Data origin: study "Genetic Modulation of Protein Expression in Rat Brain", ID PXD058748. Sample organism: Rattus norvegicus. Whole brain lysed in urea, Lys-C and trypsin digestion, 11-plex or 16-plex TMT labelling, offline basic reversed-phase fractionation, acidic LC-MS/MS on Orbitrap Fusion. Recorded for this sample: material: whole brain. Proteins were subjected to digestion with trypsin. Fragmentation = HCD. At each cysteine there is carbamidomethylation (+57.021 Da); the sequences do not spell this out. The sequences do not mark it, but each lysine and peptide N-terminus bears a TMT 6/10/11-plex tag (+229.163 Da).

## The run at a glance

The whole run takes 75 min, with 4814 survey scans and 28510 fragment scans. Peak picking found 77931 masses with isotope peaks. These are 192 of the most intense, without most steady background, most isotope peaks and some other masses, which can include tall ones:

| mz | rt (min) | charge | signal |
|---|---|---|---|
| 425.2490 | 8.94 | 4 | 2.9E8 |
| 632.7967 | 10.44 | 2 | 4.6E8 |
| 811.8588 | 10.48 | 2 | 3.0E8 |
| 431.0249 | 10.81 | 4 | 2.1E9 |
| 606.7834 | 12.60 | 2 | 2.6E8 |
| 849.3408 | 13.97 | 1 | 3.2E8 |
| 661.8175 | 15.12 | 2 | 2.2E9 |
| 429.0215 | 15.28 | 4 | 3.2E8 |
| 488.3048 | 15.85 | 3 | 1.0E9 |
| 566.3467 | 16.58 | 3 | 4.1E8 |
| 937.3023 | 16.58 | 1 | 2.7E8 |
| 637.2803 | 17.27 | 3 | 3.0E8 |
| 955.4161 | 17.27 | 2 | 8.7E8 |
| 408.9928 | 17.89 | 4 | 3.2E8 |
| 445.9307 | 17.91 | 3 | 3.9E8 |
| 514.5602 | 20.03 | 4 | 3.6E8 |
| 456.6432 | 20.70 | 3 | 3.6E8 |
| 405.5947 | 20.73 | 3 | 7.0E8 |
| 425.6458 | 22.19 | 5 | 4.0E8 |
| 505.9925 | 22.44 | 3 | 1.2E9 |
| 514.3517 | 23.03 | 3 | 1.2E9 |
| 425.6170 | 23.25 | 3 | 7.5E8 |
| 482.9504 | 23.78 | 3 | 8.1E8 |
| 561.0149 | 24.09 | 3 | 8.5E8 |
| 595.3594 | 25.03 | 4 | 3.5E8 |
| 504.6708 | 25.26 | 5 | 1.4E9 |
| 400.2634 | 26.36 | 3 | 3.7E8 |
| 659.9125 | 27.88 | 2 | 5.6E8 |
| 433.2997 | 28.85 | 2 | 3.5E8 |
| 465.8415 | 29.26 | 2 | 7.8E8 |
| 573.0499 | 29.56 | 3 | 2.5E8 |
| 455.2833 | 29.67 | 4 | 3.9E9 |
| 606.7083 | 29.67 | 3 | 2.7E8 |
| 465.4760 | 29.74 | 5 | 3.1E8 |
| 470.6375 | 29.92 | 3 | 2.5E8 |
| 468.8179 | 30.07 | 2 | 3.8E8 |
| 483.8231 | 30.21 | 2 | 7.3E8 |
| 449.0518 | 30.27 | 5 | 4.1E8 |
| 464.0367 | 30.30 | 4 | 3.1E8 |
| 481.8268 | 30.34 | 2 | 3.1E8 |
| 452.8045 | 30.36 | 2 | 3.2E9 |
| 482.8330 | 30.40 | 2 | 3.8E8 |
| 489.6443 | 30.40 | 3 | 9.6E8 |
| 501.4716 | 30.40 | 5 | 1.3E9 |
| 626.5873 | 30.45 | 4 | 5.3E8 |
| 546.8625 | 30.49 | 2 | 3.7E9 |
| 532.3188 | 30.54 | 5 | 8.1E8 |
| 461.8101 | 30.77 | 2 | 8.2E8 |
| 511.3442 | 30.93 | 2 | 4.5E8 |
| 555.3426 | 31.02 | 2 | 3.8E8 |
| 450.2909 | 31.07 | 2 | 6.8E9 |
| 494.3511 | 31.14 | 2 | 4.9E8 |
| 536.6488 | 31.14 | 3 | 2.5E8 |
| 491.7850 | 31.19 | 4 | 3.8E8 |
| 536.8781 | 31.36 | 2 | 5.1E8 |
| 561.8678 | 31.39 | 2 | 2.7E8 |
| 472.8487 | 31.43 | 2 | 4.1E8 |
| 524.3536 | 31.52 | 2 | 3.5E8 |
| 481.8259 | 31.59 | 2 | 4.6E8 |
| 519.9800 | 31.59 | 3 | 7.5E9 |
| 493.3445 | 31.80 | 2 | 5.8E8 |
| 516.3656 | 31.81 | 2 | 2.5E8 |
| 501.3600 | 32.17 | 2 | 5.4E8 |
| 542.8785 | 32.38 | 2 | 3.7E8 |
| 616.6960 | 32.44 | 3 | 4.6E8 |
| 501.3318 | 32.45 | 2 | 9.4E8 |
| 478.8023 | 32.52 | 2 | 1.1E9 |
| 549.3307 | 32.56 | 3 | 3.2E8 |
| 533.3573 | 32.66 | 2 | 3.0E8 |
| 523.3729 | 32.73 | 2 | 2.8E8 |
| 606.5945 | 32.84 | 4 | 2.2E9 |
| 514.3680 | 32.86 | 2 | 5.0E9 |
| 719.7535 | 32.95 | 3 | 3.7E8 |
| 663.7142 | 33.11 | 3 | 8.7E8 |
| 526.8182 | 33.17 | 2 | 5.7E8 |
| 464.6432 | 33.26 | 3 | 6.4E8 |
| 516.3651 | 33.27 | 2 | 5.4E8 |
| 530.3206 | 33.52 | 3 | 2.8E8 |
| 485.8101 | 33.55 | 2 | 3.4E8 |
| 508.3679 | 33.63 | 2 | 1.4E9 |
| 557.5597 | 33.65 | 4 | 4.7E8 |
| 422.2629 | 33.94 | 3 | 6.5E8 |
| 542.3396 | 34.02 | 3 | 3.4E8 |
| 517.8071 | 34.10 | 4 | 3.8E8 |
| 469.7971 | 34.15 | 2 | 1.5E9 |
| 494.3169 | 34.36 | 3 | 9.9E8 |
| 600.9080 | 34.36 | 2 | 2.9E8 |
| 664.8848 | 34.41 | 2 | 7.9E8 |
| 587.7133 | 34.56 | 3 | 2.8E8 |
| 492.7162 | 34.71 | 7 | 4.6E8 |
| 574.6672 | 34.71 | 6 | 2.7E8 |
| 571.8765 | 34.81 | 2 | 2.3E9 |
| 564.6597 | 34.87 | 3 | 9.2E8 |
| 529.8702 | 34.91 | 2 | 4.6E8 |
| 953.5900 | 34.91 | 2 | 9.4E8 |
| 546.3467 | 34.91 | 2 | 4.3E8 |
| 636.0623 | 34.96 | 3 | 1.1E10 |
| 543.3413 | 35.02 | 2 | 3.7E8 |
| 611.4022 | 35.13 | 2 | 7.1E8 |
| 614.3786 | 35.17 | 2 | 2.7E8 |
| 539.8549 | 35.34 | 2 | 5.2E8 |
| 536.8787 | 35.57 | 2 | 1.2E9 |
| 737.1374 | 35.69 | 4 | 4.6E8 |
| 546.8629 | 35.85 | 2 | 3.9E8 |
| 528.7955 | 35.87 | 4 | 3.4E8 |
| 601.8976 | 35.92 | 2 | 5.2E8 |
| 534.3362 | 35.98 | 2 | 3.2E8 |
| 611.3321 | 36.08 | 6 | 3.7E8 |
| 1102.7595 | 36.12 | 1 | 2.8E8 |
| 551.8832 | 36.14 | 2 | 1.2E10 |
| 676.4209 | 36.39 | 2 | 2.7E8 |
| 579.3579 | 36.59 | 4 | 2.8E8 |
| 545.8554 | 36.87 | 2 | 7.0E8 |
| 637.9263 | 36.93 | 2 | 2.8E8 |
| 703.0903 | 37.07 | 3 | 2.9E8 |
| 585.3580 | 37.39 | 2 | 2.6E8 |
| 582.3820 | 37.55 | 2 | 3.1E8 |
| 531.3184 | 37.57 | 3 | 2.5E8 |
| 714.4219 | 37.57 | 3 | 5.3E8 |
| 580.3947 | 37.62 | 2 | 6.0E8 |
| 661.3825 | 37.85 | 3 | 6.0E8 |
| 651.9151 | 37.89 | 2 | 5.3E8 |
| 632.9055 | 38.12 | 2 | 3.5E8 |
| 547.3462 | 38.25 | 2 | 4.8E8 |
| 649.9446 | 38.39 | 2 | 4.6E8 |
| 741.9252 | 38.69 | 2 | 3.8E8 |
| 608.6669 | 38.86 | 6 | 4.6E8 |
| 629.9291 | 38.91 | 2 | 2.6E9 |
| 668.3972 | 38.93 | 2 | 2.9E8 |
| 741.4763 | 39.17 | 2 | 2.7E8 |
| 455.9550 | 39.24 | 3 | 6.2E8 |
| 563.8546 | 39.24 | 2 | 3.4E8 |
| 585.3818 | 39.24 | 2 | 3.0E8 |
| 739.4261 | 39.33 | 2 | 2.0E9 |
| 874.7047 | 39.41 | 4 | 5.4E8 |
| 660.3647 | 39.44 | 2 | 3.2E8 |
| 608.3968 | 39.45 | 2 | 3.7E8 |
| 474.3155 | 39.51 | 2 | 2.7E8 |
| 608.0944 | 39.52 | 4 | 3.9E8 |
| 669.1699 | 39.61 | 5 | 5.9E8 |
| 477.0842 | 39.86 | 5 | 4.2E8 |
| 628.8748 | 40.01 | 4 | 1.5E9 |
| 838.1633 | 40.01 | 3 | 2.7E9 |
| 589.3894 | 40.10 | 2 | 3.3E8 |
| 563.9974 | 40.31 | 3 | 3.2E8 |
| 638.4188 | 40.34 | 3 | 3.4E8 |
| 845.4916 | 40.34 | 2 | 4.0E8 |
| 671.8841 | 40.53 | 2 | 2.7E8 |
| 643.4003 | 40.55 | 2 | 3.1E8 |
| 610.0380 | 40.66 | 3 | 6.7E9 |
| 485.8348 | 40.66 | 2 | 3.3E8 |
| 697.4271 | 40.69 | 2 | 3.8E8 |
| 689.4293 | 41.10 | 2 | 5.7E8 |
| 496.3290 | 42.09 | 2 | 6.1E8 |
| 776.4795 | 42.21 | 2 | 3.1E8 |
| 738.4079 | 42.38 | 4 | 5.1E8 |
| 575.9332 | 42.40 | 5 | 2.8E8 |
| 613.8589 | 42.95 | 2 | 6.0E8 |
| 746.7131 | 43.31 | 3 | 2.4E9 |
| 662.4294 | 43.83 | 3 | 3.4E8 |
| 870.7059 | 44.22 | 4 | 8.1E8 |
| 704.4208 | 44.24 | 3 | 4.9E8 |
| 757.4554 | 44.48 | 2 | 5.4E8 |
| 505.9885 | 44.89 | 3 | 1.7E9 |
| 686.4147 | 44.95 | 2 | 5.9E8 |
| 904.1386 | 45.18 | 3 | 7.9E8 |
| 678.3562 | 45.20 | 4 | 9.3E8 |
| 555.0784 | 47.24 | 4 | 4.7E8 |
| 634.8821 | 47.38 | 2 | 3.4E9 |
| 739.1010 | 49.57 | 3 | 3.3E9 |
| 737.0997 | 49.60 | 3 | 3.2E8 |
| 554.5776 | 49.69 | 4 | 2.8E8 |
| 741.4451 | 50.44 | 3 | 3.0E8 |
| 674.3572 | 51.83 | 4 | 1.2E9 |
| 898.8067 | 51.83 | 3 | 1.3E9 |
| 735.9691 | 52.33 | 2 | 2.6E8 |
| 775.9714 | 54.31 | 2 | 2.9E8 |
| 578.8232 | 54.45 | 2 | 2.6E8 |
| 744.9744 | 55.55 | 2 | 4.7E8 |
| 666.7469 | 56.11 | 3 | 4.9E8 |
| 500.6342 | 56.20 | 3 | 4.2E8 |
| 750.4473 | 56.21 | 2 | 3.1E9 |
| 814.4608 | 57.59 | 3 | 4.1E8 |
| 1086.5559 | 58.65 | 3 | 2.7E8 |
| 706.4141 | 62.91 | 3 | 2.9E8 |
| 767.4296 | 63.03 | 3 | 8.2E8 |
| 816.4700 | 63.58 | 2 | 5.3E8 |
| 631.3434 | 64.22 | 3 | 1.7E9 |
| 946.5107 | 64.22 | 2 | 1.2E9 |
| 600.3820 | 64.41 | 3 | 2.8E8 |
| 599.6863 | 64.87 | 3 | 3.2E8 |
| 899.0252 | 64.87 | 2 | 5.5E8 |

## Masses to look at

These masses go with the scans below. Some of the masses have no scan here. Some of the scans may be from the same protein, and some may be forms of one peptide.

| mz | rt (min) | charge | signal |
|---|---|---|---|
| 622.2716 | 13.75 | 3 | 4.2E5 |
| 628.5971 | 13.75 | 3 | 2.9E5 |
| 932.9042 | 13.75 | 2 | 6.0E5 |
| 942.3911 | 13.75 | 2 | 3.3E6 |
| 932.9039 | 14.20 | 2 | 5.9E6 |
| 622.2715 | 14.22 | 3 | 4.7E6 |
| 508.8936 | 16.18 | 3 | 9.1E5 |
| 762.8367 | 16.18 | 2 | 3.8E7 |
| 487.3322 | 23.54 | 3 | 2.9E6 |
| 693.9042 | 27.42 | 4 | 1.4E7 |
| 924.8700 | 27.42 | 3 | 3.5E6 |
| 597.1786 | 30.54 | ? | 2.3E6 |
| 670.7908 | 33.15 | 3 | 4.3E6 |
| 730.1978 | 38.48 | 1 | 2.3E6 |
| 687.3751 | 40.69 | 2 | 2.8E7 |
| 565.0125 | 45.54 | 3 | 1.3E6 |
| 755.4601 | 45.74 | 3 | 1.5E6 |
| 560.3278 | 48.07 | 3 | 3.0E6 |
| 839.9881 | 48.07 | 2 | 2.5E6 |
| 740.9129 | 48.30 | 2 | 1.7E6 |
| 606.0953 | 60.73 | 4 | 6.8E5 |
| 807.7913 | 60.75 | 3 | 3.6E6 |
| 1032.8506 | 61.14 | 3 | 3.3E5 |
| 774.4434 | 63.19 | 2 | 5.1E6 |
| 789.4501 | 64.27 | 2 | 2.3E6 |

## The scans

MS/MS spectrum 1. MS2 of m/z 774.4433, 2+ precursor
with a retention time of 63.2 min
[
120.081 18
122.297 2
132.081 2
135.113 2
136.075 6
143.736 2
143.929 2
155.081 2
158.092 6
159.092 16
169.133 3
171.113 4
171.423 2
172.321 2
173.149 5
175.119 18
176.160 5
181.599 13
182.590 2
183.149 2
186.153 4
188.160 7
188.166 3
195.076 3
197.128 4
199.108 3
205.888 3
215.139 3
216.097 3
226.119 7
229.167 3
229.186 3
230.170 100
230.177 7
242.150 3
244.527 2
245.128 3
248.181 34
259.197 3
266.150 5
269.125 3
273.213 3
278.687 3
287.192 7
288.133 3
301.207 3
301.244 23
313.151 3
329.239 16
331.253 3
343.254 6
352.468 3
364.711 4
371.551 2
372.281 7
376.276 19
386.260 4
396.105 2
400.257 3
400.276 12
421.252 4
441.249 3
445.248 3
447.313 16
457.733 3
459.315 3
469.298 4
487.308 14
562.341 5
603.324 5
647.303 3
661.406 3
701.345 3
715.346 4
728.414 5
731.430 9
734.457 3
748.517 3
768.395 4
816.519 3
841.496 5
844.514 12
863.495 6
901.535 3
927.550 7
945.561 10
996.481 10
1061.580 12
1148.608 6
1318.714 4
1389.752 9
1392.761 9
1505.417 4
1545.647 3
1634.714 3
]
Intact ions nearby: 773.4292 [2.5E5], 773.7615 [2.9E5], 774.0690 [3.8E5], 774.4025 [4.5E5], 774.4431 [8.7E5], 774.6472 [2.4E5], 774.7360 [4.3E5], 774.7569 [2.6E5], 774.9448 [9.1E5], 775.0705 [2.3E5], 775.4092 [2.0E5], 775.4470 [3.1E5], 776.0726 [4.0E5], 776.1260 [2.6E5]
Possible peptides:
- GLSPFLTWLER [99%]
Source protein: Spectrin repeat containing nuclear envelope protein 1 (Syne1, A0ABK0LEP2)
Fragment annotation: {"immonium F": 120.081, "y1-NH3": 158.092, "immonium W": 159.092, "y1": 175.119, "tag ion": 230.170, "a1": 259.197, "b1": 287.192, "a2": 372.281, "b2": 400.276, "internal LSPF": 445.248, "a3": 459.315, "b3-H2O": 469.298, "b3": 487.308, "y4": 603.324, "b5": 731.430, "a6": 816.519, "b6": 844.514, "b7-H2O": 927.550, "b7": 945.561, "y8": 1061.580, "y9": 1148.608}

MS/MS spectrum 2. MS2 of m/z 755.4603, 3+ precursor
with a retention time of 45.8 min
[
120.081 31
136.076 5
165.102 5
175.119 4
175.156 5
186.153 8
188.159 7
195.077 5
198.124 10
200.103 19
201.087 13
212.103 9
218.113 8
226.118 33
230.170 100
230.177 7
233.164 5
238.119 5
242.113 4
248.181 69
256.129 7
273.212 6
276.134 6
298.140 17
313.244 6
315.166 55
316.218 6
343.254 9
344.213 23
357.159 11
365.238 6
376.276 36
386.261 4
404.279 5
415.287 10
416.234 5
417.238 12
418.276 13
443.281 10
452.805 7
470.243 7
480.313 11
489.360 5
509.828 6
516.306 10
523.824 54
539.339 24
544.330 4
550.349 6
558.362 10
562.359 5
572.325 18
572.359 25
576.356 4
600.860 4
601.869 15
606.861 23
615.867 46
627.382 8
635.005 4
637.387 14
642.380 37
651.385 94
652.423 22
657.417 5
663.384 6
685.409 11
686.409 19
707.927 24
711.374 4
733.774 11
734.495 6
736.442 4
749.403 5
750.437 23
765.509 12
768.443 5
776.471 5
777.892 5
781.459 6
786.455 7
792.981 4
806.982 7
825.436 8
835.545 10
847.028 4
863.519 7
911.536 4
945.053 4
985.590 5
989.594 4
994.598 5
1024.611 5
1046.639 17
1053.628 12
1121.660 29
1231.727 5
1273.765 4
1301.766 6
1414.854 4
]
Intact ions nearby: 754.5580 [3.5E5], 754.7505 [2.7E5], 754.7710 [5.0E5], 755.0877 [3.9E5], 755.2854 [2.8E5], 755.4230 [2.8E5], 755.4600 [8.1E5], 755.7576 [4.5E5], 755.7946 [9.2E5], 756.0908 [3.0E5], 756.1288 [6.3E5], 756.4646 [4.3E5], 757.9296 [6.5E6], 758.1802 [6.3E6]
Possible peptides:
- NVELTKPMQILYK [99%]
Source protein: CCR4-NOT transcription complex, subunit 1 (Cnot1, G3V7M0)
Fragment annotation: {"immonium Y": 136.076, "tag ion": 230.170, "a1": 316.218, "b1": 344.213, "internal PMQ": 357.159, "y1": 376.276, "a2": 415.287, "b2": 443.281, "internal PMQI": 470.243, "y2": 539.339, "a3": 544.330, "b3": 572.325, "b6²⁺": 572.359, "y3": 652.423, "a4": 657.417, "b4": 685.409, "b8²⁺": 686.409, "b9²⁺": 750.437, "y4": 765.509, "b5-H2O": 768.443, "b5": 786.455, "b10²⁺": 806.982, "y10²⁺": 847.028, "b11²⁺": 863.519, "b12²⁺": 945.053, "y6": 1024.611, "y7": 1121.660}

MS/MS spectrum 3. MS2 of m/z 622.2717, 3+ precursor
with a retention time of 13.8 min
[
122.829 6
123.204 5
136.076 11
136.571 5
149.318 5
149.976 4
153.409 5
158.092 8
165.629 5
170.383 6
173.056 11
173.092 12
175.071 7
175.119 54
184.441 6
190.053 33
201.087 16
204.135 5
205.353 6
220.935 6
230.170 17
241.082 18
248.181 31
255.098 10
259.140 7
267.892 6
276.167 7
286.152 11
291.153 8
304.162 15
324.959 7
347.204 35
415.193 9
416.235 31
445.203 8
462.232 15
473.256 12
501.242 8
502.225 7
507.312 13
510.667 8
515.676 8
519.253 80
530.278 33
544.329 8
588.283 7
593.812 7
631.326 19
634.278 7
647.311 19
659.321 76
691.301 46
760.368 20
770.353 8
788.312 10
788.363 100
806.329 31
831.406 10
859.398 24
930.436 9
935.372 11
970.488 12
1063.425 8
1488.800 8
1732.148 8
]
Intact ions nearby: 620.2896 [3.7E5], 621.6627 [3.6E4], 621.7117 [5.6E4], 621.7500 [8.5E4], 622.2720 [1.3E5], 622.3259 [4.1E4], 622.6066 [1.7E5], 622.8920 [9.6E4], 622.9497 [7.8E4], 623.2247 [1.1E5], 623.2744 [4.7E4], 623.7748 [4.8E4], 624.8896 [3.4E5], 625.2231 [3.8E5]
Possible peptides:
- ADGGEEAAEDGDGDATR [99%]
Source protein: H/ACA ribonucleoprotein complex subunit DKC1 (Dkc1, P40615)
Fragment annotation: {"y1-NH3": 158.092, "internal DG": 173.056, "internal AT": 173.092, "y1": 175.119, "internal EA": 201.087, "tag ion": 230.170, "y2-NH3": 259.140, "y2": 276.167, "y3": 347.204, "b2": 416.235, "y4-NH3": 445.203, "y4": 462.232, "b3": 473.256, "y5-H2O": 501.242, "y5-NH3": 502.225, "y5": 519.253, "b4": 530.278, "a5": 631.326, "y6": 634.278, "b5": 659.321, "y7": 691.301, "a6": 760.368, "b6-H2O": 770.353, "y8-H2O": 788.312, "b6": 788.363, "y8": 806.329, "a7": 831.406, "b7": 859.398, "b8": 930.436, "y9": 935.372}

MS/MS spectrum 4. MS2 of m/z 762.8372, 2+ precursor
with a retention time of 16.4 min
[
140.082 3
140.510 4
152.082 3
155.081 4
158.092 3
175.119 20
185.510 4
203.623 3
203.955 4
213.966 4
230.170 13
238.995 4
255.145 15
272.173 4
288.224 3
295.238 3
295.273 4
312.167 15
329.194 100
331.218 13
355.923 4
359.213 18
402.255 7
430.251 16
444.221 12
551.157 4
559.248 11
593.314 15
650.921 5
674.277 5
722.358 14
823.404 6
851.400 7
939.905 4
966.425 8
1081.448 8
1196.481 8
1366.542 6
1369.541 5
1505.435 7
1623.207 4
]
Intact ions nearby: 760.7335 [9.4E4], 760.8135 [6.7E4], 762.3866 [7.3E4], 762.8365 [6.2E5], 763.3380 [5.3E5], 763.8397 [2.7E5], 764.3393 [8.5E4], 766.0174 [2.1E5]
Possible peptides:
- EAYEEDDDGPR [99%]
Source protein: DnaJ (Hsp40) homolog, subfamily A, member 4 (Dnaja4, Q4QR73)
Fragment annotation: {"internal GP": 155.081, "y1-NH3": 158.092, "y1": 175.119, "tag ion": 230.170, "y2-NH3": 255.145, "y2": 272.173, "y3-NH3": 312.167, "y3": 329.194, "a1": 331.218, "b1": 359.213, "a2": 402.255, "b2": 430.251, "y4": 444.221, "y5": 559.248, "b3": 593.314, "y6": 674.277, "b4": 722.358, "a5": 823.404, "b5": 851.400, "b6": 966.425, "b7": 1081.448, "b8": 1196.481}

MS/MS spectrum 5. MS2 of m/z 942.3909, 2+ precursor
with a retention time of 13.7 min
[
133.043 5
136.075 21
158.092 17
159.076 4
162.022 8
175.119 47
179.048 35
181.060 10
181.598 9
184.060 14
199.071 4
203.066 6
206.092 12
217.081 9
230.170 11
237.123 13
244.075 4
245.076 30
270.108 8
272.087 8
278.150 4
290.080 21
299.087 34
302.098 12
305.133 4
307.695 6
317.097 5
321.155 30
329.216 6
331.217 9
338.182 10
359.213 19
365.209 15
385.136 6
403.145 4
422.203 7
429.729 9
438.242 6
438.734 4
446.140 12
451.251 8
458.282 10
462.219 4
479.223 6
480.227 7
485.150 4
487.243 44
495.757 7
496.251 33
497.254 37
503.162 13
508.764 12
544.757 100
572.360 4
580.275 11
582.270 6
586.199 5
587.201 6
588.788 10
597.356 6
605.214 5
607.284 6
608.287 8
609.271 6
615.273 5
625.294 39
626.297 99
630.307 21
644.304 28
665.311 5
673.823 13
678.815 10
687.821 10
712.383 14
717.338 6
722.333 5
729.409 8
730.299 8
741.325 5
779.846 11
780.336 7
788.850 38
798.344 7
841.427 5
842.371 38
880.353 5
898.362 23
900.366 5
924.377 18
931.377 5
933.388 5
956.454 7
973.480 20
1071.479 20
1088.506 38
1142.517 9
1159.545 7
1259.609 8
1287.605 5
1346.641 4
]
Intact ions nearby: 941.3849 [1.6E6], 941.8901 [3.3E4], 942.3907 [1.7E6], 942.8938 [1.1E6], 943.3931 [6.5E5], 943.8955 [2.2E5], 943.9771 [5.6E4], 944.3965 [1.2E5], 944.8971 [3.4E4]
Possible peptides:
- EVRDEDDAQSSDEC [99%]
Source protein: DNA-directed RNA polymerase II subunit GRINL1A (Polr2m, Q91XQ4)
Fragment annotation: {"immonium C(cam)": 133.043, "y1": 179.048, "tag ion": 230.170, "y2-H2O": 290.080, "internal DDA": 302.098, "a1": 331.217, "b1": 359.213, "b2": 458.282, "b7²⁺": 544.757, "b8²⁺": 580.275, "b3-NH3": 597.356, "b9²⁺": 644.304, "b10-H2O²⁺": 678.815, "b10²⁺": 687.821, "b4-NH3": 712.383, "b11-H2O²⁺": 722.333, "b4": 729.409, "b12-H2O²⁺": 779.846, "b12-NH3²⁺": 780.336, "b12²⁺": 788.850, "b5-NH3": 841.427, "prec-H2O²⁺": 933.388, "b6-NH3": 956.454, "b6": 973.480, "b7-NH3": 1071.479, "b7": 1088.506, "b8-NH3": 1142.517, "b8": 1159.545, "a9": 1259.609, "b9": 1287.605}

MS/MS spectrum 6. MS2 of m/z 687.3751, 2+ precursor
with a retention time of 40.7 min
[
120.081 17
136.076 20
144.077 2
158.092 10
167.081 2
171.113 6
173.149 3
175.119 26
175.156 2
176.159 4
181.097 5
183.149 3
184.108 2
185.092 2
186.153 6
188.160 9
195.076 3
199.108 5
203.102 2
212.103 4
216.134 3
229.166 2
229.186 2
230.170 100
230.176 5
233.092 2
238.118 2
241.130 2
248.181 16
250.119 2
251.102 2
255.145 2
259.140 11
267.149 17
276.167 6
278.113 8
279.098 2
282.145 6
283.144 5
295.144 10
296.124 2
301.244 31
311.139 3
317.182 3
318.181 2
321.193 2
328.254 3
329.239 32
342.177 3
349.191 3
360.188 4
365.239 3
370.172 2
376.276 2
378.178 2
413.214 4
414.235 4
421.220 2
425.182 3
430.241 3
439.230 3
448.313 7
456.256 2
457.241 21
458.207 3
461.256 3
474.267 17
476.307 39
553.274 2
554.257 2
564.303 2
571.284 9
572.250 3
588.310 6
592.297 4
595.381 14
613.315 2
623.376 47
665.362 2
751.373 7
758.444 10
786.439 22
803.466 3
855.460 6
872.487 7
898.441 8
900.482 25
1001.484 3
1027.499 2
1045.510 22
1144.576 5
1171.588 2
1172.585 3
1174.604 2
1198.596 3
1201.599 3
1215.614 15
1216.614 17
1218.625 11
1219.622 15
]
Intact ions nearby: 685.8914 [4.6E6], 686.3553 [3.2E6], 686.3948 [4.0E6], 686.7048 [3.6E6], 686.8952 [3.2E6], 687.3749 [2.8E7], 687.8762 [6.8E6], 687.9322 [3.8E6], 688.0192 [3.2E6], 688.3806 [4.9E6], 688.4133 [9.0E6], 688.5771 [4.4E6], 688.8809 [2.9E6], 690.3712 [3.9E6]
Possible peptides:
- VFFYNPTTR [99%]
Source protein: Transcription elongation regulator 1 (Tcerg1, A0ABK0LU61)
Fragment annotation: {"immonium F": 120.081, "immonium Y": 136.076, "y1-NH3": 158.092, "internal PT-CO": 171.113, "y1": 175.119, "internal PT-H2O": 181.097, "internal NP-CO": 184.108, "internal TT-H2O": 185.092, "internal PT": 199.108, "internal TT": 203.102, "internal NP": 212.103, "tag ion": 230.170, "internal YN-CO": 250.119, "y2-NH3": 259.140, "internal FF-CO": 267.149, "y2": 276.167, "internal YN": 278.113, "internal FY-CO": 283.144, "internal FF": 295.144, "a1": 301.244, "internal FY": 311.139, "b1": 329.239, "y3-NH3": 360.188, "internal FYN": 425.182, "a2": 448.313, "y4-H2O": 456.256, "y4-NH3": 457.241, "internal FFY": 458.207, "y4": 474.267, "b2": 476.307, "y5-NH3": 571.284, "internal FFYN": 572.250, "y5": 588.310, "a3": 595.381, "b3": 623.376, "y6": 751.373, "a4": 758.444, "b4": 786.439, "a5": 872.487, "y7": 898.441, "b5": 900.482, "y8-H2O": 1027.499, "y8": 1045.510}

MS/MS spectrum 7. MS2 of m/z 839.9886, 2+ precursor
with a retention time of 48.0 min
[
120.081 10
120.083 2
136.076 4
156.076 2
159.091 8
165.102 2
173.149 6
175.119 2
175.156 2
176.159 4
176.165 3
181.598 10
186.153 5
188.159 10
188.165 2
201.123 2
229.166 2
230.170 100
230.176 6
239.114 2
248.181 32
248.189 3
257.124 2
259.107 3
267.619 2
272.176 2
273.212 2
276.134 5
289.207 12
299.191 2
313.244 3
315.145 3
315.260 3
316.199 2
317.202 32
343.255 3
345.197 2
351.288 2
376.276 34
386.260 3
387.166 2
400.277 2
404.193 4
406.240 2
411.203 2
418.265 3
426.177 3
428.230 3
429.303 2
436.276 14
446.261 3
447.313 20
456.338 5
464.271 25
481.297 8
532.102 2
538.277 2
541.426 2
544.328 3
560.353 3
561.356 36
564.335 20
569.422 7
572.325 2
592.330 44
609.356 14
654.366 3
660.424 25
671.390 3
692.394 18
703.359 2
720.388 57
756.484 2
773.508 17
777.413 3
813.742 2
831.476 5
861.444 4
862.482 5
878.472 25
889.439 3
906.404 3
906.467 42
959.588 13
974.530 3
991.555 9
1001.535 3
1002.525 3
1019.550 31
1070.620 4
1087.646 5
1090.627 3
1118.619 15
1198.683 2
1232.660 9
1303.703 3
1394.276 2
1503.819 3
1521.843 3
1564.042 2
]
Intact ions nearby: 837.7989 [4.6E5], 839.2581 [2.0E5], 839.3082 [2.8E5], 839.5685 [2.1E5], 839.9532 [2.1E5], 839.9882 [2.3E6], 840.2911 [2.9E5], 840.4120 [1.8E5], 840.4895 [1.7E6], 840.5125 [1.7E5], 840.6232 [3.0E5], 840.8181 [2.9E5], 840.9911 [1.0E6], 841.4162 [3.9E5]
Possible peptides:
- SFQQWLVNAK [99%]
Source protein: Spectrin repeat containing nuclear envelope protein 1 (Syne1, A0ABK0LEP2)
Fragment annotation: {"immonium F": 120.081, "immonium W": 159.091, "tag ion": 230.170, "internal QQ": 257.124, "internal FQ": 276.134, "a1": 289.207, "internal QW": 315.145, "b1": 317.202, "y1": 376.276, "internal FQQ": 404.193, "internal QWL": 428.230, "y2-H2O": 429.303, "a2": 436.276, "b2-H2O": 446.261, "y2": 447.313, "b2": 464.271, "y7²⁺": 544.328, "y3": 561.356, "a3": 564.335, "b3": 592.330, "y4": 660.424, "a4": 692.394, "b4-NH3": 703.359, "b4": 720.388, "y5-NH3": 756.484, "y5": 773.508, "prec-NH3²⁺": 831.476, "a5": 878.472, "b5-NH3": 889.439, "b5": 906.467, "y6": 959.588, "a6": 991.555, "b6-H2O": 1001.535, "b6-NH3": 1002.525, "b6": 1019.550, "y7-NH3": 1070.620, "y7": 1087.646, "a7": 1090.627, "b7": 1118.619, "y8-NH3": 1198.683, "b8": 1232.660, "b9": 1303.703}

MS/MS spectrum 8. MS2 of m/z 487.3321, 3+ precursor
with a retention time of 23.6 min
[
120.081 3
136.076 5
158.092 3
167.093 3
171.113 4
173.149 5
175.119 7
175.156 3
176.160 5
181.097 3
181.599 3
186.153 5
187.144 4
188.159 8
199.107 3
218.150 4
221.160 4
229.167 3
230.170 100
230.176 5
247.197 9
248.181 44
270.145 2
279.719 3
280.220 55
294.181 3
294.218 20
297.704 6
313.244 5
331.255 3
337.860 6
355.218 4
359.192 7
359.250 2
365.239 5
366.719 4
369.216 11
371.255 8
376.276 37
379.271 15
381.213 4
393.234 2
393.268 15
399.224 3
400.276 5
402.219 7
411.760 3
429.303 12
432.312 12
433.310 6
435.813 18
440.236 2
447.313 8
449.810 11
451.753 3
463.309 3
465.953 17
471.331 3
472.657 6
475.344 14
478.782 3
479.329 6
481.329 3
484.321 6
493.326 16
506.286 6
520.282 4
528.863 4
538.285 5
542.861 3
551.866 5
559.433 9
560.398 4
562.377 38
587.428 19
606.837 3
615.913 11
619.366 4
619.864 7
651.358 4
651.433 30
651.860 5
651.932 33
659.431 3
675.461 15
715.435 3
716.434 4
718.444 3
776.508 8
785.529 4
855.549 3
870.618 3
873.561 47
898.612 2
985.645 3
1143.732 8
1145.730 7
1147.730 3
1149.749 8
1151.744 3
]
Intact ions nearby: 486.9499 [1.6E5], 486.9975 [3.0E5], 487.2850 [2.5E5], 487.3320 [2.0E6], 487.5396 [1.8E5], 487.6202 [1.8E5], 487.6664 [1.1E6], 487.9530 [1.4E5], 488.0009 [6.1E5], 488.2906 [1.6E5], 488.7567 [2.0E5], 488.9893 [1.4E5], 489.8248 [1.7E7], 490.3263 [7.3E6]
Possible peptides:
- KPTISVK [99%]
Source protein: ATP-binding cassette sub-family A member 2 (Abca2, Q9ESR9)
Fragment annotation: {"tag ion": 230.170, "b1²⁺": 294.218, "y1-NH3": 359.250, "y1": 376.276, "b3²⁺": 393.268, "internal PTIS": 399.224, "b4²⁺": 449.810, "y2": 475.344, "prec-H2O³⁺": 481.329, "b5-H2O²⁺": 484.321, "b5²⁺": 493.326, "b6²⁺": 542.861, "a1": 559.433, "y3": 562.377, "b1": 587.428, "y4": 675.461, "y5": 776.508, "b3": 785.529, "y6-H2O": 855.549, "a4": 870.618, "y6": 873.561, "b4": 898.612, "b5": 985.645}

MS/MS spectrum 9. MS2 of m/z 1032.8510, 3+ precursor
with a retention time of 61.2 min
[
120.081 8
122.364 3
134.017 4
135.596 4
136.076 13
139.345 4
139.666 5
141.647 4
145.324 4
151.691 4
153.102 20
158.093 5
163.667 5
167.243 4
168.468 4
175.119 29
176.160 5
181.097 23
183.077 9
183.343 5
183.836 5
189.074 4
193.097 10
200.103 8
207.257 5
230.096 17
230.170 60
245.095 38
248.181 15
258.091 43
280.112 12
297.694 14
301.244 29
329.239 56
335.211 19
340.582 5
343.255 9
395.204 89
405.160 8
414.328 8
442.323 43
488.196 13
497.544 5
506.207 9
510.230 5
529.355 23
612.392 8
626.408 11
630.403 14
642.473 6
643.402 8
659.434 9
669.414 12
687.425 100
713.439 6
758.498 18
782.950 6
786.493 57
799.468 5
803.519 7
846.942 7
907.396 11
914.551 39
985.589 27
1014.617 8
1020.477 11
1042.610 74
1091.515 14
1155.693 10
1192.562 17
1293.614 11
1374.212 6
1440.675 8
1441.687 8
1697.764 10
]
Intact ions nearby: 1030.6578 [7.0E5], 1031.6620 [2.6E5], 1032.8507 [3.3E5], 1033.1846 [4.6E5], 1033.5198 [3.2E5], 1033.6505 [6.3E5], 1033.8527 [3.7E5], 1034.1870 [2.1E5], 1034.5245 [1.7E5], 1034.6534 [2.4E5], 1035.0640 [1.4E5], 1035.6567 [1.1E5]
Possible peptides:
- VISTGVQAGIPM[Oxidation]PCFTTALSFYDGYR [99%]
Source protein: 6-phosphogluconate dehydrogenase, decarboxylating (Pgd, P85968)
Fragment annotation: {"immonium F": 120.081, "immonium Y": 136.076, "y1-NH3": 158.093, "y1": 175.119, "internal QA": 200.103, "internal PC-CO": 230.096, "tag ion": 230.170, "internal PM[Oxidation]": 245.095, "internal PC": 258.091, "a1": 301.244, "b1": 329.239, "y3": 395.204, "internal PCF": 405.160, "a2": 414.328, "b2": 442.323, "internal PCFT": 506.207, "y4": 510.230, "b3": 529.355, "b4-H2O": 612.392, "b4": 630.403, "b5-H2O": 669.414, "b5": 687.425, "a6": 758.498, "b6": 786.493, "y7": 907.396, "b7": 914.551, "b8": 985.589, "a9": 1014.617, "y8": 1020.477, "b9": 1042.610, "y9": 1091.515, "b10": 1155.693, "y10": 1192.562, "y11": 1293.614, "y12": 1440.675, "y12 isotope": 1441.687, "y14": 1697.764}

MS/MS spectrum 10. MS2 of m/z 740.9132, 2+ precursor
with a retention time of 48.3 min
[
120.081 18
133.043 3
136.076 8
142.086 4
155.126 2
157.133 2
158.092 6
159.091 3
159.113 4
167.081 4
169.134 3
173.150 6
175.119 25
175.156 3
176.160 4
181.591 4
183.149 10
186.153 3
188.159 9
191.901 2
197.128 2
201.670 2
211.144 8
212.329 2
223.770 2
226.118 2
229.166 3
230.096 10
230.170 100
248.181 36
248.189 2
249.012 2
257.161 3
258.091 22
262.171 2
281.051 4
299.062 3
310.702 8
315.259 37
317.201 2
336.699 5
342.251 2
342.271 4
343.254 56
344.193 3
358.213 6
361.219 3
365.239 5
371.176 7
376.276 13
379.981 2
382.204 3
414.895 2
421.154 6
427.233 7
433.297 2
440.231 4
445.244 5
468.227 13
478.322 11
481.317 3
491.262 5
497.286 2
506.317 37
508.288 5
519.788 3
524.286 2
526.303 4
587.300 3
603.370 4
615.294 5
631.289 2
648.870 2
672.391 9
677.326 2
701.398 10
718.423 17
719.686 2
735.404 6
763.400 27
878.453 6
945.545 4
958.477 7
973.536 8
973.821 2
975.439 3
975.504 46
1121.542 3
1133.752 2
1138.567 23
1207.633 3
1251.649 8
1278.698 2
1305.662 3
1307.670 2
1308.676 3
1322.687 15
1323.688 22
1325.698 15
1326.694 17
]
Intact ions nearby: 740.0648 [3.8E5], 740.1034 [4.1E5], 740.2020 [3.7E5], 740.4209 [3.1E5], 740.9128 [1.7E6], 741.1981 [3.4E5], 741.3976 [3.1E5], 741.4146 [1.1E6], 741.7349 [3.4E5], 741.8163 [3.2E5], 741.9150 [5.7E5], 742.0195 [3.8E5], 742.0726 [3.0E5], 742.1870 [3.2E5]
Possible peptides:
- LYPCPLFSVR [99%]
Source protein: Zinc finger FYVE domain-containing protein (Zfyve9, A6JYW0)
Fragment annotation: {"immonium F": 120.081, "immonium C(cam)": 133.043, "immonium Y": 136.076, "y1-NH3": 158.092, "y1": 175.119, "internal PL-CO": 183.149, "internal PL": 211.144, "internal PC-CO": 230.096, "tag ion": 230.170, "y2-NH3": 257.161, "internal PC": 258.091, "a1": 315.259, "b1": 343.254, "y3-NH3": 344.193, "internal PLF": 358.213, "y3": 361.219, "internal CPL": 371.176, "internal YPC": 421.154, "internal PLFS": 445.244, "internal PCPL": 468.227, "a2": 478.322, "y4-NH3": 491.262, "b2": 506.317, "y4": 508.288, "b3": 603.370, "internal PCPLF": 615.294, "y6-NH3": 701.398, "y6": 718.423, "a4": 735.404, "b4": 763.400, "y7": 878.453, "a6": 945.545, "y8-NH3": 958.477, "b6": 973.536, "y8": 975.504, "y9-NH3": 1121.542, "y9": 1138.567, "b8": 1207.633}

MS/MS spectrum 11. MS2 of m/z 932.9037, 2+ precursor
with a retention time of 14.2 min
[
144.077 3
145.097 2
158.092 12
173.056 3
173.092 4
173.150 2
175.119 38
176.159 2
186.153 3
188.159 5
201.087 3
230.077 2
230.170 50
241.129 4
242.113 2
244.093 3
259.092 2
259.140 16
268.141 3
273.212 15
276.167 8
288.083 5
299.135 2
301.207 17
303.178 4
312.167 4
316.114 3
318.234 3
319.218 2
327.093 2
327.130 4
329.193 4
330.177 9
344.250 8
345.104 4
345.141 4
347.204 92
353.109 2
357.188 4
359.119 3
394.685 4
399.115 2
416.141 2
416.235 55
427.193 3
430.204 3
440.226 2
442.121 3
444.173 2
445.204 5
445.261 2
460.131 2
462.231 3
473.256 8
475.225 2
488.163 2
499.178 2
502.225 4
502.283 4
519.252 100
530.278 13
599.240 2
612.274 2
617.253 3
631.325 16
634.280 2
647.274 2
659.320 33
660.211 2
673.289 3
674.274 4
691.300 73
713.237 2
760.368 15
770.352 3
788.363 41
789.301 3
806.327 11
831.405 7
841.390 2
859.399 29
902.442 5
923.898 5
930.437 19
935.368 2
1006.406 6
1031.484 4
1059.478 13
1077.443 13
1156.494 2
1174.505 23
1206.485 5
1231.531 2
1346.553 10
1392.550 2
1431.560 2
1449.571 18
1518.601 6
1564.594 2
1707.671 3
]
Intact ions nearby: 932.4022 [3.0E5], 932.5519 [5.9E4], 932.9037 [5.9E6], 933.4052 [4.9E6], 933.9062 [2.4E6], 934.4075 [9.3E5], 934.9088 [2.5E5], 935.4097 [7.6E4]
The same neutral mass as scan 3, in a different charge state and at about the same time. Recurring here: scan 3's y2, y3, y4, y5, y6, y7, y8 and y9.
Possible peptides:
- ADGGEEAAEDGDGDATR [99%]
Source protein: H/ACA ribonucleoprotein complex subunit DKC1 (Dkc1, P40615)
Fragment annotation: {"internal AT-CO": 145.097, "y1-NH3": 158.092, "internal DG": 173.056, "internal AT": 173.092, "y1": 175.119, "internal EA": 201.087, "internal DGG": 230.077, "tag ion": 230.170, "internal GGE": 244.093, "internal EE": 259.092, "y2-NH3": 259.140, "a1": 273.212, "y2": 276.167, "internal DGD": 288.083, "b1": 301.207, "internal GEE": 316.114, "y3-H2O": 329.193, "y3-NH3": 330.177, "internal DGDG": 345.104, "internal GDAT": 345.141, "y3": 347.204, "internal DGGE": 359.119, "b2": 416.235, "y4-NH3": 445.204, "a3": 445.261, "y4": 462.231, "b3": 473.256, "y5-NH3": 502.225, "a4": 502.283, "y5": 519.252, "b4": 530.278, "y6-NH3": 617.253, "a5": 631.325, "y6": 634.280, "b5": 659.320, "y7-H2O": 673.289, "y7-NH3": 674.274, "y7": 691.300, "a6": 760.368, "b6-H2O": 770.352, "b6": 788.363, "y8-NH3": 789.301, "y8": 806.327, "a7": 831.405, "b7-H2O": 841.390, "b7": 859.399, "a8": 902.442, "prec-H2O²⁺": 923.898, "b8": 930.437, "y9": 935.368, "y10": 1006.406, "a9": 1031.484, "b9": 1059.478, "y11": 1077.443, "b10-H2O": 1156.494, "b10": 1174.505, "y12": 1206.485, "b11": 1231.531, "b12": 1346.553, "y14": 1392.550, "y15-H2O": 1431.560, "y15": 1449.571, "b14": 1518.601, "y16": 1564.594}

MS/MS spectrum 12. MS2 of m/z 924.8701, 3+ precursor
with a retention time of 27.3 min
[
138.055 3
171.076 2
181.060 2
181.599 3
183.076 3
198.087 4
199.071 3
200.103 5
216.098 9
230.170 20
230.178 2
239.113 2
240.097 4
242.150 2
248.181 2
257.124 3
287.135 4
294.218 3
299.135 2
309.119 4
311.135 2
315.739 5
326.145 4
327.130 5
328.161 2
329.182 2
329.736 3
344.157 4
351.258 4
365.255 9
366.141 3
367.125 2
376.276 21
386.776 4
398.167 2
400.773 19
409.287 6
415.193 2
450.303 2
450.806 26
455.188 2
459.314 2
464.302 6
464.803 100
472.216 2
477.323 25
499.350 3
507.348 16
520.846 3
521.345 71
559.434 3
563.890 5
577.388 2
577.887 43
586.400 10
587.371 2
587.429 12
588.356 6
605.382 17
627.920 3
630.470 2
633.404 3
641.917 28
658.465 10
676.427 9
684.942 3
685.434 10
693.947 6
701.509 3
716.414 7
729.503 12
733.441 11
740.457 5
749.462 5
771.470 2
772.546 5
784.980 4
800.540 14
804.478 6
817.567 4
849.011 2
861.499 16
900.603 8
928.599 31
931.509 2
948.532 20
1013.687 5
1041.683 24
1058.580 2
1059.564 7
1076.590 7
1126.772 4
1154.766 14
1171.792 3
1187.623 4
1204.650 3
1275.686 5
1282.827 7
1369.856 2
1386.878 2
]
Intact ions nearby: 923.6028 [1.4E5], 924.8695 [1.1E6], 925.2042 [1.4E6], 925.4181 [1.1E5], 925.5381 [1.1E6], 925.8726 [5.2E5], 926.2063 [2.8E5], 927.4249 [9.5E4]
Possible peptides:
- KAAAQLLQSQAQQSGAQQTK [99%]
Source protein: Septin-11 (Septin11, B3GNI6)
Fragment annotation: {"internal QS-H2O": 198.087, "internal AQ": 200.103, "internal QS": 216.098, "tag ion": 230.170, "internal QL": 242.150, "internal QQ": 257.124, "internal SQA": 287.135, "b1²⁺": 294.218, "internal QSQ-H2O": 326.145, "internal QAQ": 328.161, "internal LQS": 329.182, "b2²⁺": 329.736, "internal QSQ": 344.157, "b3²⁺": 365.255, "y1": 376.276, "b4²⁺": 400.773, "internal QSQA": 415.193, "y2-H2O": 459.314, "b5²⁺": 464.803, "y2": 477.323, "b6²⁺": 521.345, "a1": 559.434, "b7²⁺": 577.887, "y3-H2O": 587.371, "b1": 587.429, "y3-NH3": 588.356, "y3": 605.382, "a2": 630.470, "b8-NH3²⁺": 633.404, "b8²⁺": 641.917, "b2": 658.465, "b9-H2O²⁺": 676.427, "b9²⁺": 685.434, "a3": 701.509, "y4-NH3": 716.414, "b3": 729.503, "y4": 733.441, "b10-H2O²⁺": 740.457, "b10²⁺": 749.462, "a4": 772.546, "b11²⁺": 784.980, "b4": 800.540, "y5": 804.478, "b12²⁺": 849.011, "y6": 861.499, "a5": 900.603, "b5": 928.599, "y7-NH3": 931.509, "y7": 948.532, "a6": 1013.687, "b6": 1041.683, "y8-H2O": 1058.580, "y8-NH3": 1059.564, "y8": 1076.590, "a7": 1126.772, "b7": 1154.766, "y9-NH3": 1187.623, "y9": 1204.650, "y10": 1275.686, "b8": 1282.827, "b9": 1369.856}

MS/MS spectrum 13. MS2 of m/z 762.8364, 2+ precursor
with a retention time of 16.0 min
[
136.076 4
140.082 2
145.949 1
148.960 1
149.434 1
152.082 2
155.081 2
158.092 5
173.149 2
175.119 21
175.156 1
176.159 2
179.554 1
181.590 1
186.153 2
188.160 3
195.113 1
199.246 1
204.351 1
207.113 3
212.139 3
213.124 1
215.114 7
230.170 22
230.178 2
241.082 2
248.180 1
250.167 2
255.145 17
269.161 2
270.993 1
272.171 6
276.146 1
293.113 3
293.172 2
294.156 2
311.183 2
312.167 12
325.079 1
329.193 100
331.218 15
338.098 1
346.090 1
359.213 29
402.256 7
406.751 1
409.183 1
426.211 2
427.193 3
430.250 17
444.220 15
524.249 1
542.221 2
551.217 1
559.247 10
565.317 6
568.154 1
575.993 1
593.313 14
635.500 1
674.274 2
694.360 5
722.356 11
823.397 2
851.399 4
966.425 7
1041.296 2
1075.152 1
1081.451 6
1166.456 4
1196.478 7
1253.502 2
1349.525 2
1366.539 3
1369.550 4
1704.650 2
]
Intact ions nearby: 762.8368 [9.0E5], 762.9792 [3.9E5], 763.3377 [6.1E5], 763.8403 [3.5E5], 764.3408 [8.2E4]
The same precursor as scan 4 and at about the same time. Recurring here: scan 4's b7, b8, y1, y2, y3, y4, y5 and y6.
Possible peptides:
- EAYEEDDDGPR [99%]
Source protein: DnaJ (Hsp40) homolog, subfamily A, member 4 (Dnaja4, Q4QR73)
Fragment annotation: {"immonium Y": 136.076, "internal GP": 155.081, "y1-NH3": 158.092, "y1": 175.119, "tag ion": 230.170, "y2-NH3": 255.145, "y2": 272.171, "internal YE": 293.113, "y3-H2O": 311.183, "y3-NH3": 312.167, "y3": 329.193, "a1": 331.218, "internal DDD": 346.090, "b1": 359.213, "a2": 402.256, "y4-H2O": 426.211, "y4-NH3": 427.193, "b2": 430.250, "y4": 444.220, "y5-NH3": 542.221, "y5": 559.247, "a3": 565.317, "b3": 593.313, "y6": 674.274, "a4": 694.360, "b4": 722.356, "b5": 851.399, "b6": 966.425, "b7": 1081.451, "y10": 1166.456, "b8": 1196.478, "b9": 1253.502}

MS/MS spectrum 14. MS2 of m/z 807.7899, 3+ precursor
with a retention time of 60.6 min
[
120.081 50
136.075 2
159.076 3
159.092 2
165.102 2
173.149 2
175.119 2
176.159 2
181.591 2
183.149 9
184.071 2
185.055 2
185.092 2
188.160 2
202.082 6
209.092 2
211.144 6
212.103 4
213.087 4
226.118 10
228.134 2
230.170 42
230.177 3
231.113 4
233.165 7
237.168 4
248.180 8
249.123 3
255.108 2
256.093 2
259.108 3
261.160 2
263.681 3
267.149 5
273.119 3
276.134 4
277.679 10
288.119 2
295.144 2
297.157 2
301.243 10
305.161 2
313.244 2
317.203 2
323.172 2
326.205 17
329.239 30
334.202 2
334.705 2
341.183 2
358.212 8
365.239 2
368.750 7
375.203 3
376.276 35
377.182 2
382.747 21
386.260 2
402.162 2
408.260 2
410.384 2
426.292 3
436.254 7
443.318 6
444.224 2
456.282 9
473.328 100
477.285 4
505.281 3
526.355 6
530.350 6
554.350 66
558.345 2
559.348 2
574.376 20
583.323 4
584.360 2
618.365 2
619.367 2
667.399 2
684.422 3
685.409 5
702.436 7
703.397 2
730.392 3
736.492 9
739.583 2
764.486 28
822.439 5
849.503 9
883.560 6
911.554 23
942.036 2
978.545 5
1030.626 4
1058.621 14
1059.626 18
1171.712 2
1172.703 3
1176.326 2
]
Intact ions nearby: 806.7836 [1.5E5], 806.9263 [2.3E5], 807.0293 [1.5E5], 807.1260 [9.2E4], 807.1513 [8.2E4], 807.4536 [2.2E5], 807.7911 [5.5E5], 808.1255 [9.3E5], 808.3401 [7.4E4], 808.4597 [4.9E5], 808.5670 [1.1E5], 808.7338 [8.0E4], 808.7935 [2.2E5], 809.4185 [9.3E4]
Possible peptides:
- VPQPLFFINSAEFQTPK [99%]
Source protein: Platelet-activating factor acetylhydrolase (Pla2g7, A0A8I6GE94)
Fragment annotation: {"immonium F": 120.081, "internal SA": 159.076, "internal PL-CO": 183.149, "internal NS-H2O": 184.071, "internal NS": 202.082, "internal PL": 211.144, "internal PQ": 226.118, "internal IN": 228.134, "tag ion": 230.170, "internal LF-CO": 233.165, "y2²⁺": 237.168, "internal NSA-H2O": 255.108, "internal LF": 261.160, "internal FF-CO": 267.149, "internal NSA": 273.119, "internal FQ": 276.134, "internal SAE": 288.119, "internal FF": 295.144, "a1": 301.243, "internal PQP": 323.172, "b1": 329.239, "internal PLF": 358.212, "internal FIN": 375.203, "y1": 376.276, "internal FQT": 377.182, "internal NSAE": 402.162, "b2": 426.292, "internal PQPL": 436.254, "y2": 473.328, "internal PLFF": 505.281, "a3": 526.355, "b3": 554.350, "y3": 574.376, "internal PQPLF": 583.323, "internal PLFFI": 618.365, "y4-H2O": 684.422, "y4-NH3": 685.409, "y4": 702.436, "internal PQPLFF": 730.392, "a5": 736.492, "b5": 764.486, "y5": 849.503, "a6": 883.560, "b6": 911.554, "y6": 978.545, "a7": 1030.626, "b7": 1058.621, "b7 isotope": 1059.626, "b8": 1171.712}

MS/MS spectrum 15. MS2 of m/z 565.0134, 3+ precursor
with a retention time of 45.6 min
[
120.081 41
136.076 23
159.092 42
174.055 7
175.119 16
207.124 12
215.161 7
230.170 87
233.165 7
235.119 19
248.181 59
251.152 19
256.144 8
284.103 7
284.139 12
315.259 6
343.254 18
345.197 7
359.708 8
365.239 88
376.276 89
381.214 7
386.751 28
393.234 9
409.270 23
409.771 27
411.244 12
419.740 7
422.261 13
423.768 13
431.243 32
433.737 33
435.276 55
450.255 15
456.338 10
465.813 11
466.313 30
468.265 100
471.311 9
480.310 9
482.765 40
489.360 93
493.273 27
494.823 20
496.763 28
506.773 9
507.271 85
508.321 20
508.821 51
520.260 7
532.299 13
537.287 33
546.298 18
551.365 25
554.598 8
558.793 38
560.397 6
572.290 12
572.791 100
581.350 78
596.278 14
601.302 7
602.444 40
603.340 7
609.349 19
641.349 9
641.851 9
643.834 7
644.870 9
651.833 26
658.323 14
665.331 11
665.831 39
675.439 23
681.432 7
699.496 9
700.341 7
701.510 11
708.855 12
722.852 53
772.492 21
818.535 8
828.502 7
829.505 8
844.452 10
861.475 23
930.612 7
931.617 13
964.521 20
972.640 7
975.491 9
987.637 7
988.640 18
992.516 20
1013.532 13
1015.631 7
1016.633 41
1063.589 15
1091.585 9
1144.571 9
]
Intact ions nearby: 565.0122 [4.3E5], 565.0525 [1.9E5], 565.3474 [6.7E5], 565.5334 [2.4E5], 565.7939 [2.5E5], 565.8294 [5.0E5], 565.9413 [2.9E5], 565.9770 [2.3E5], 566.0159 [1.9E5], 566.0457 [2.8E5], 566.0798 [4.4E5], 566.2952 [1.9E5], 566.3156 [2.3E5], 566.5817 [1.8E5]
Possible peptides:
- RDVFGGMVLLK [95%]
Source protein: Arachidonate--CoA ligase (Slc27a4, A6JTS4)
Fragment annotation: {"immonium F": 120.081, "tag ion": 230.170, "b2²⁺": 251.152, "y1": 376.276, "b6²⁺": 431.243, "y2": 489.360, "b7²⁺": 496.763, "b8-H2O²⁺": 537.287, "b8²⁺": 546.298, "y3": 602.444, "y4": 701.510, "b6-NH3": 844.452, "b6": 861.475, "a7": 964.521, "b7-NH3": 975.491, "b7": 992.516, "a8": 1063.589, "b8": 1091.585}

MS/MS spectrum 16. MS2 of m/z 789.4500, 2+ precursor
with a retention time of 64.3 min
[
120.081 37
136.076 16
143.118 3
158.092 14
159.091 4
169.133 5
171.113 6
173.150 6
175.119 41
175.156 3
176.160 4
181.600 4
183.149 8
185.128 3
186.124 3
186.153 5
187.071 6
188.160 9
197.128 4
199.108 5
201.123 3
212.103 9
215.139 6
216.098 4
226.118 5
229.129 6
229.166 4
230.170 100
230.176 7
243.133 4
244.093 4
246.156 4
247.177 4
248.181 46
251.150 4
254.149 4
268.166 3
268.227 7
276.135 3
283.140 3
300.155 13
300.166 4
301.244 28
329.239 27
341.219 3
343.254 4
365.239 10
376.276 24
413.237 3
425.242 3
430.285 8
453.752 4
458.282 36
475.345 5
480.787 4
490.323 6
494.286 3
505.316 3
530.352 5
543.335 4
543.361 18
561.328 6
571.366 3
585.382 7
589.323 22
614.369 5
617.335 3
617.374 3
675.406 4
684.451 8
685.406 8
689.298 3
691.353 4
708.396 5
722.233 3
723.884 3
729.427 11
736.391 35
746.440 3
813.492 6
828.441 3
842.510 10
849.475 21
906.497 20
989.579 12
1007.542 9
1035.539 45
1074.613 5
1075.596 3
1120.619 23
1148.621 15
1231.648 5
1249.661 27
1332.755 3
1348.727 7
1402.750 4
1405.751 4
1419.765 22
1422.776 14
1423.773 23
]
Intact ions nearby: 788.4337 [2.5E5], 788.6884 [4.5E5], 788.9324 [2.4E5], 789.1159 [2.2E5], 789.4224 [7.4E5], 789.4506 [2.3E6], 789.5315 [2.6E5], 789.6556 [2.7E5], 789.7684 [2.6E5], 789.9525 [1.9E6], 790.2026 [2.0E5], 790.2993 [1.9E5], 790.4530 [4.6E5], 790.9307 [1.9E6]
Possible peptides:
- VEMFLGELLAAR [99%]
Source protein: Spectrin repeat containing nuclear envelope protein 1 (Syne1, A0ABK0LEP2)
Fragment annotation: {"immonium F": 120.081, "internal LG-CO": 143.118, "y1-NH3": 158.092, "internal LG": 171.113, "y1": 175.119, "internal LA": 185.128, "internal GE": 187.071, "internal EL-CO": 215.139, "y2-NH3": 229.129, "tag ion": 230.170, "internal EL": 243.133, "y2": 246.156, "internal LGE": 300.155, "y3-NH3": 300.166, "a1": 301.244, "b1": 329.239, "internal LGEL": 413.237, "b2": 458.282, "y5": 543.361, "a3": 561.328, "b3": 589.323, "a4": 708.396, "y7": 729.427, "b4": 736.391, "y8": 842.510, "b5": 849.475, "b6": 906.497, "y9": 989.579, "a7": 1007.542, "b7": 1035.539, "y10": 1120.619, "b8": 1148.621, "y11-H2O": 1231.648, "y11": 1249.661, "b10": 1332.755}

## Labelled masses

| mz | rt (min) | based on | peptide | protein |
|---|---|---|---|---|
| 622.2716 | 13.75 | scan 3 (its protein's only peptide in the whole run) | ADGGEEAAEDGDGDATR | Dkc1 (rests on one peptide) |
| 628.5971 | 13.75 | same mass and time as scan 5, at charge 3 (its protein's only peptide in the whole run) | EVRDEDDAQSSDEC | Polr2m (rests on one peptide) |
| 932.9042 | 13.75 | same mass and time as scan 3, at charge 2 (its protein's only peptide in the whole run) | ADGGEEAAEDGDGDATR | Dkc1 (rests on one peptide) |
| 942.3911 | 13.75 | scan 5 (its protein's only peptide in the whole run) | EVRDEDDAQSSDEC | Polr2m (rests on one peptide) |
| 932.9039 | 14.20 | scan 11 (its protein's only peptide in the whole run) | ADGGEEAAEDGDGDATR | Dkc1 (rests on one peptide) |
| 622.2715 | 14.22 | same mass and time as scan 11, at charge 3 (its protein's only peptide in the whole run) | ADGGEEAAEDGDGDATR | Dkc1 (rests on one peptide) |
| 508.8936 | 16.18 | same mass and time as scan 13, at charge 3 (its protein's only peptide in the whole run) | EAYEEDDDGPR | Dnaja4 (rests on one peptide) |
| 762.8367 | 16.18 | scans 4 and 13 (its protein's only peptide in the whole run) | EAYEEDDDGPR | Dnaja4 (rests on one peptide) |
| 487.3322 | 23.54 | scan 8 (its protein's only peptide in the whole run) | KPTISVK | Abca2 (rests on one peptide) |
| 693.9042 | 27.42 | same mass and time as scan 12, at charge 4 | KAAAQLLQSQAQQSGAQQTK | Septin11 |
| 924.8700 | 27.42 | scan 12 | KAAAQLLQSQAQQSGAQQTK | Septin11 |
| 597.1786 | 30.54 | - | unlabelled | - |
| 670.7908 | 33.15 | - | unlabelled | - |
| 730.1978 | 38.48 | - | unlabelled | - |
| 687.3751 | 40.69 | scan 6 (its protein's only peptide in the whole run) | VFFYNPTTR | Tcerg1 (rests on one peptide) |
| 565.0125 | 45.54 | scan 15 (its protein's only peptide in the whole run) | RDVFGGMVLLK | Slc27a4 (rests on one peptide) |
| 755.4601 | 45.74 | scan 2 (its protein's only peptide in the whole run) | NVELTKPMQILYK | Cnot1 (rests on one peptide) |
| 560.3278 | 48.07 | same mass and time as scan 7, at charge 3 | SFQQWLVNAK | Syne1 |
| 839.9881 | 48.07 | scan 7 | SFQQWLVNAK | Syne1 |
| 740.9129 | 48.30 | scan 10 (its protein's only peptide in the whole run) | LYPCPLFSVR | Zfyve9 (rests on one peptide) |
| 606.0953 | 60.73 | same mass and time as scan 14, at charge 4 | VPQPLFFINSAEFQTPK | Pla2g7 |
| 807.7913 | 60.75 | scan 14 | VPQPLFFINSAEFQTPK | Pla2g7 |
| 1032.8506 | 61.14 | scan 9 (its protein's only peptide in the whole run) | VISTGVQAGIPM[Oxidation]PCFTTALSFYDGYR | Pgd (rests on one peptide) |
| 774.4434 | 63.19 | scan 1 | GLSPFLTWLER | Syne1 |
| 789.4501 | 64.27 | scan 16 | VEMFLGELLAAR | Syne1 |

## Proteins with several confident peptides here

- Scans 1, 7 and 16: 3 peptides of Spectrin repeat containing nuclear envelope protein 1 (Syne1, A0ABK0LEP2). These scans cover residues 1651-1661, 2548-2559 and 3063-3072 of its 8820 residues.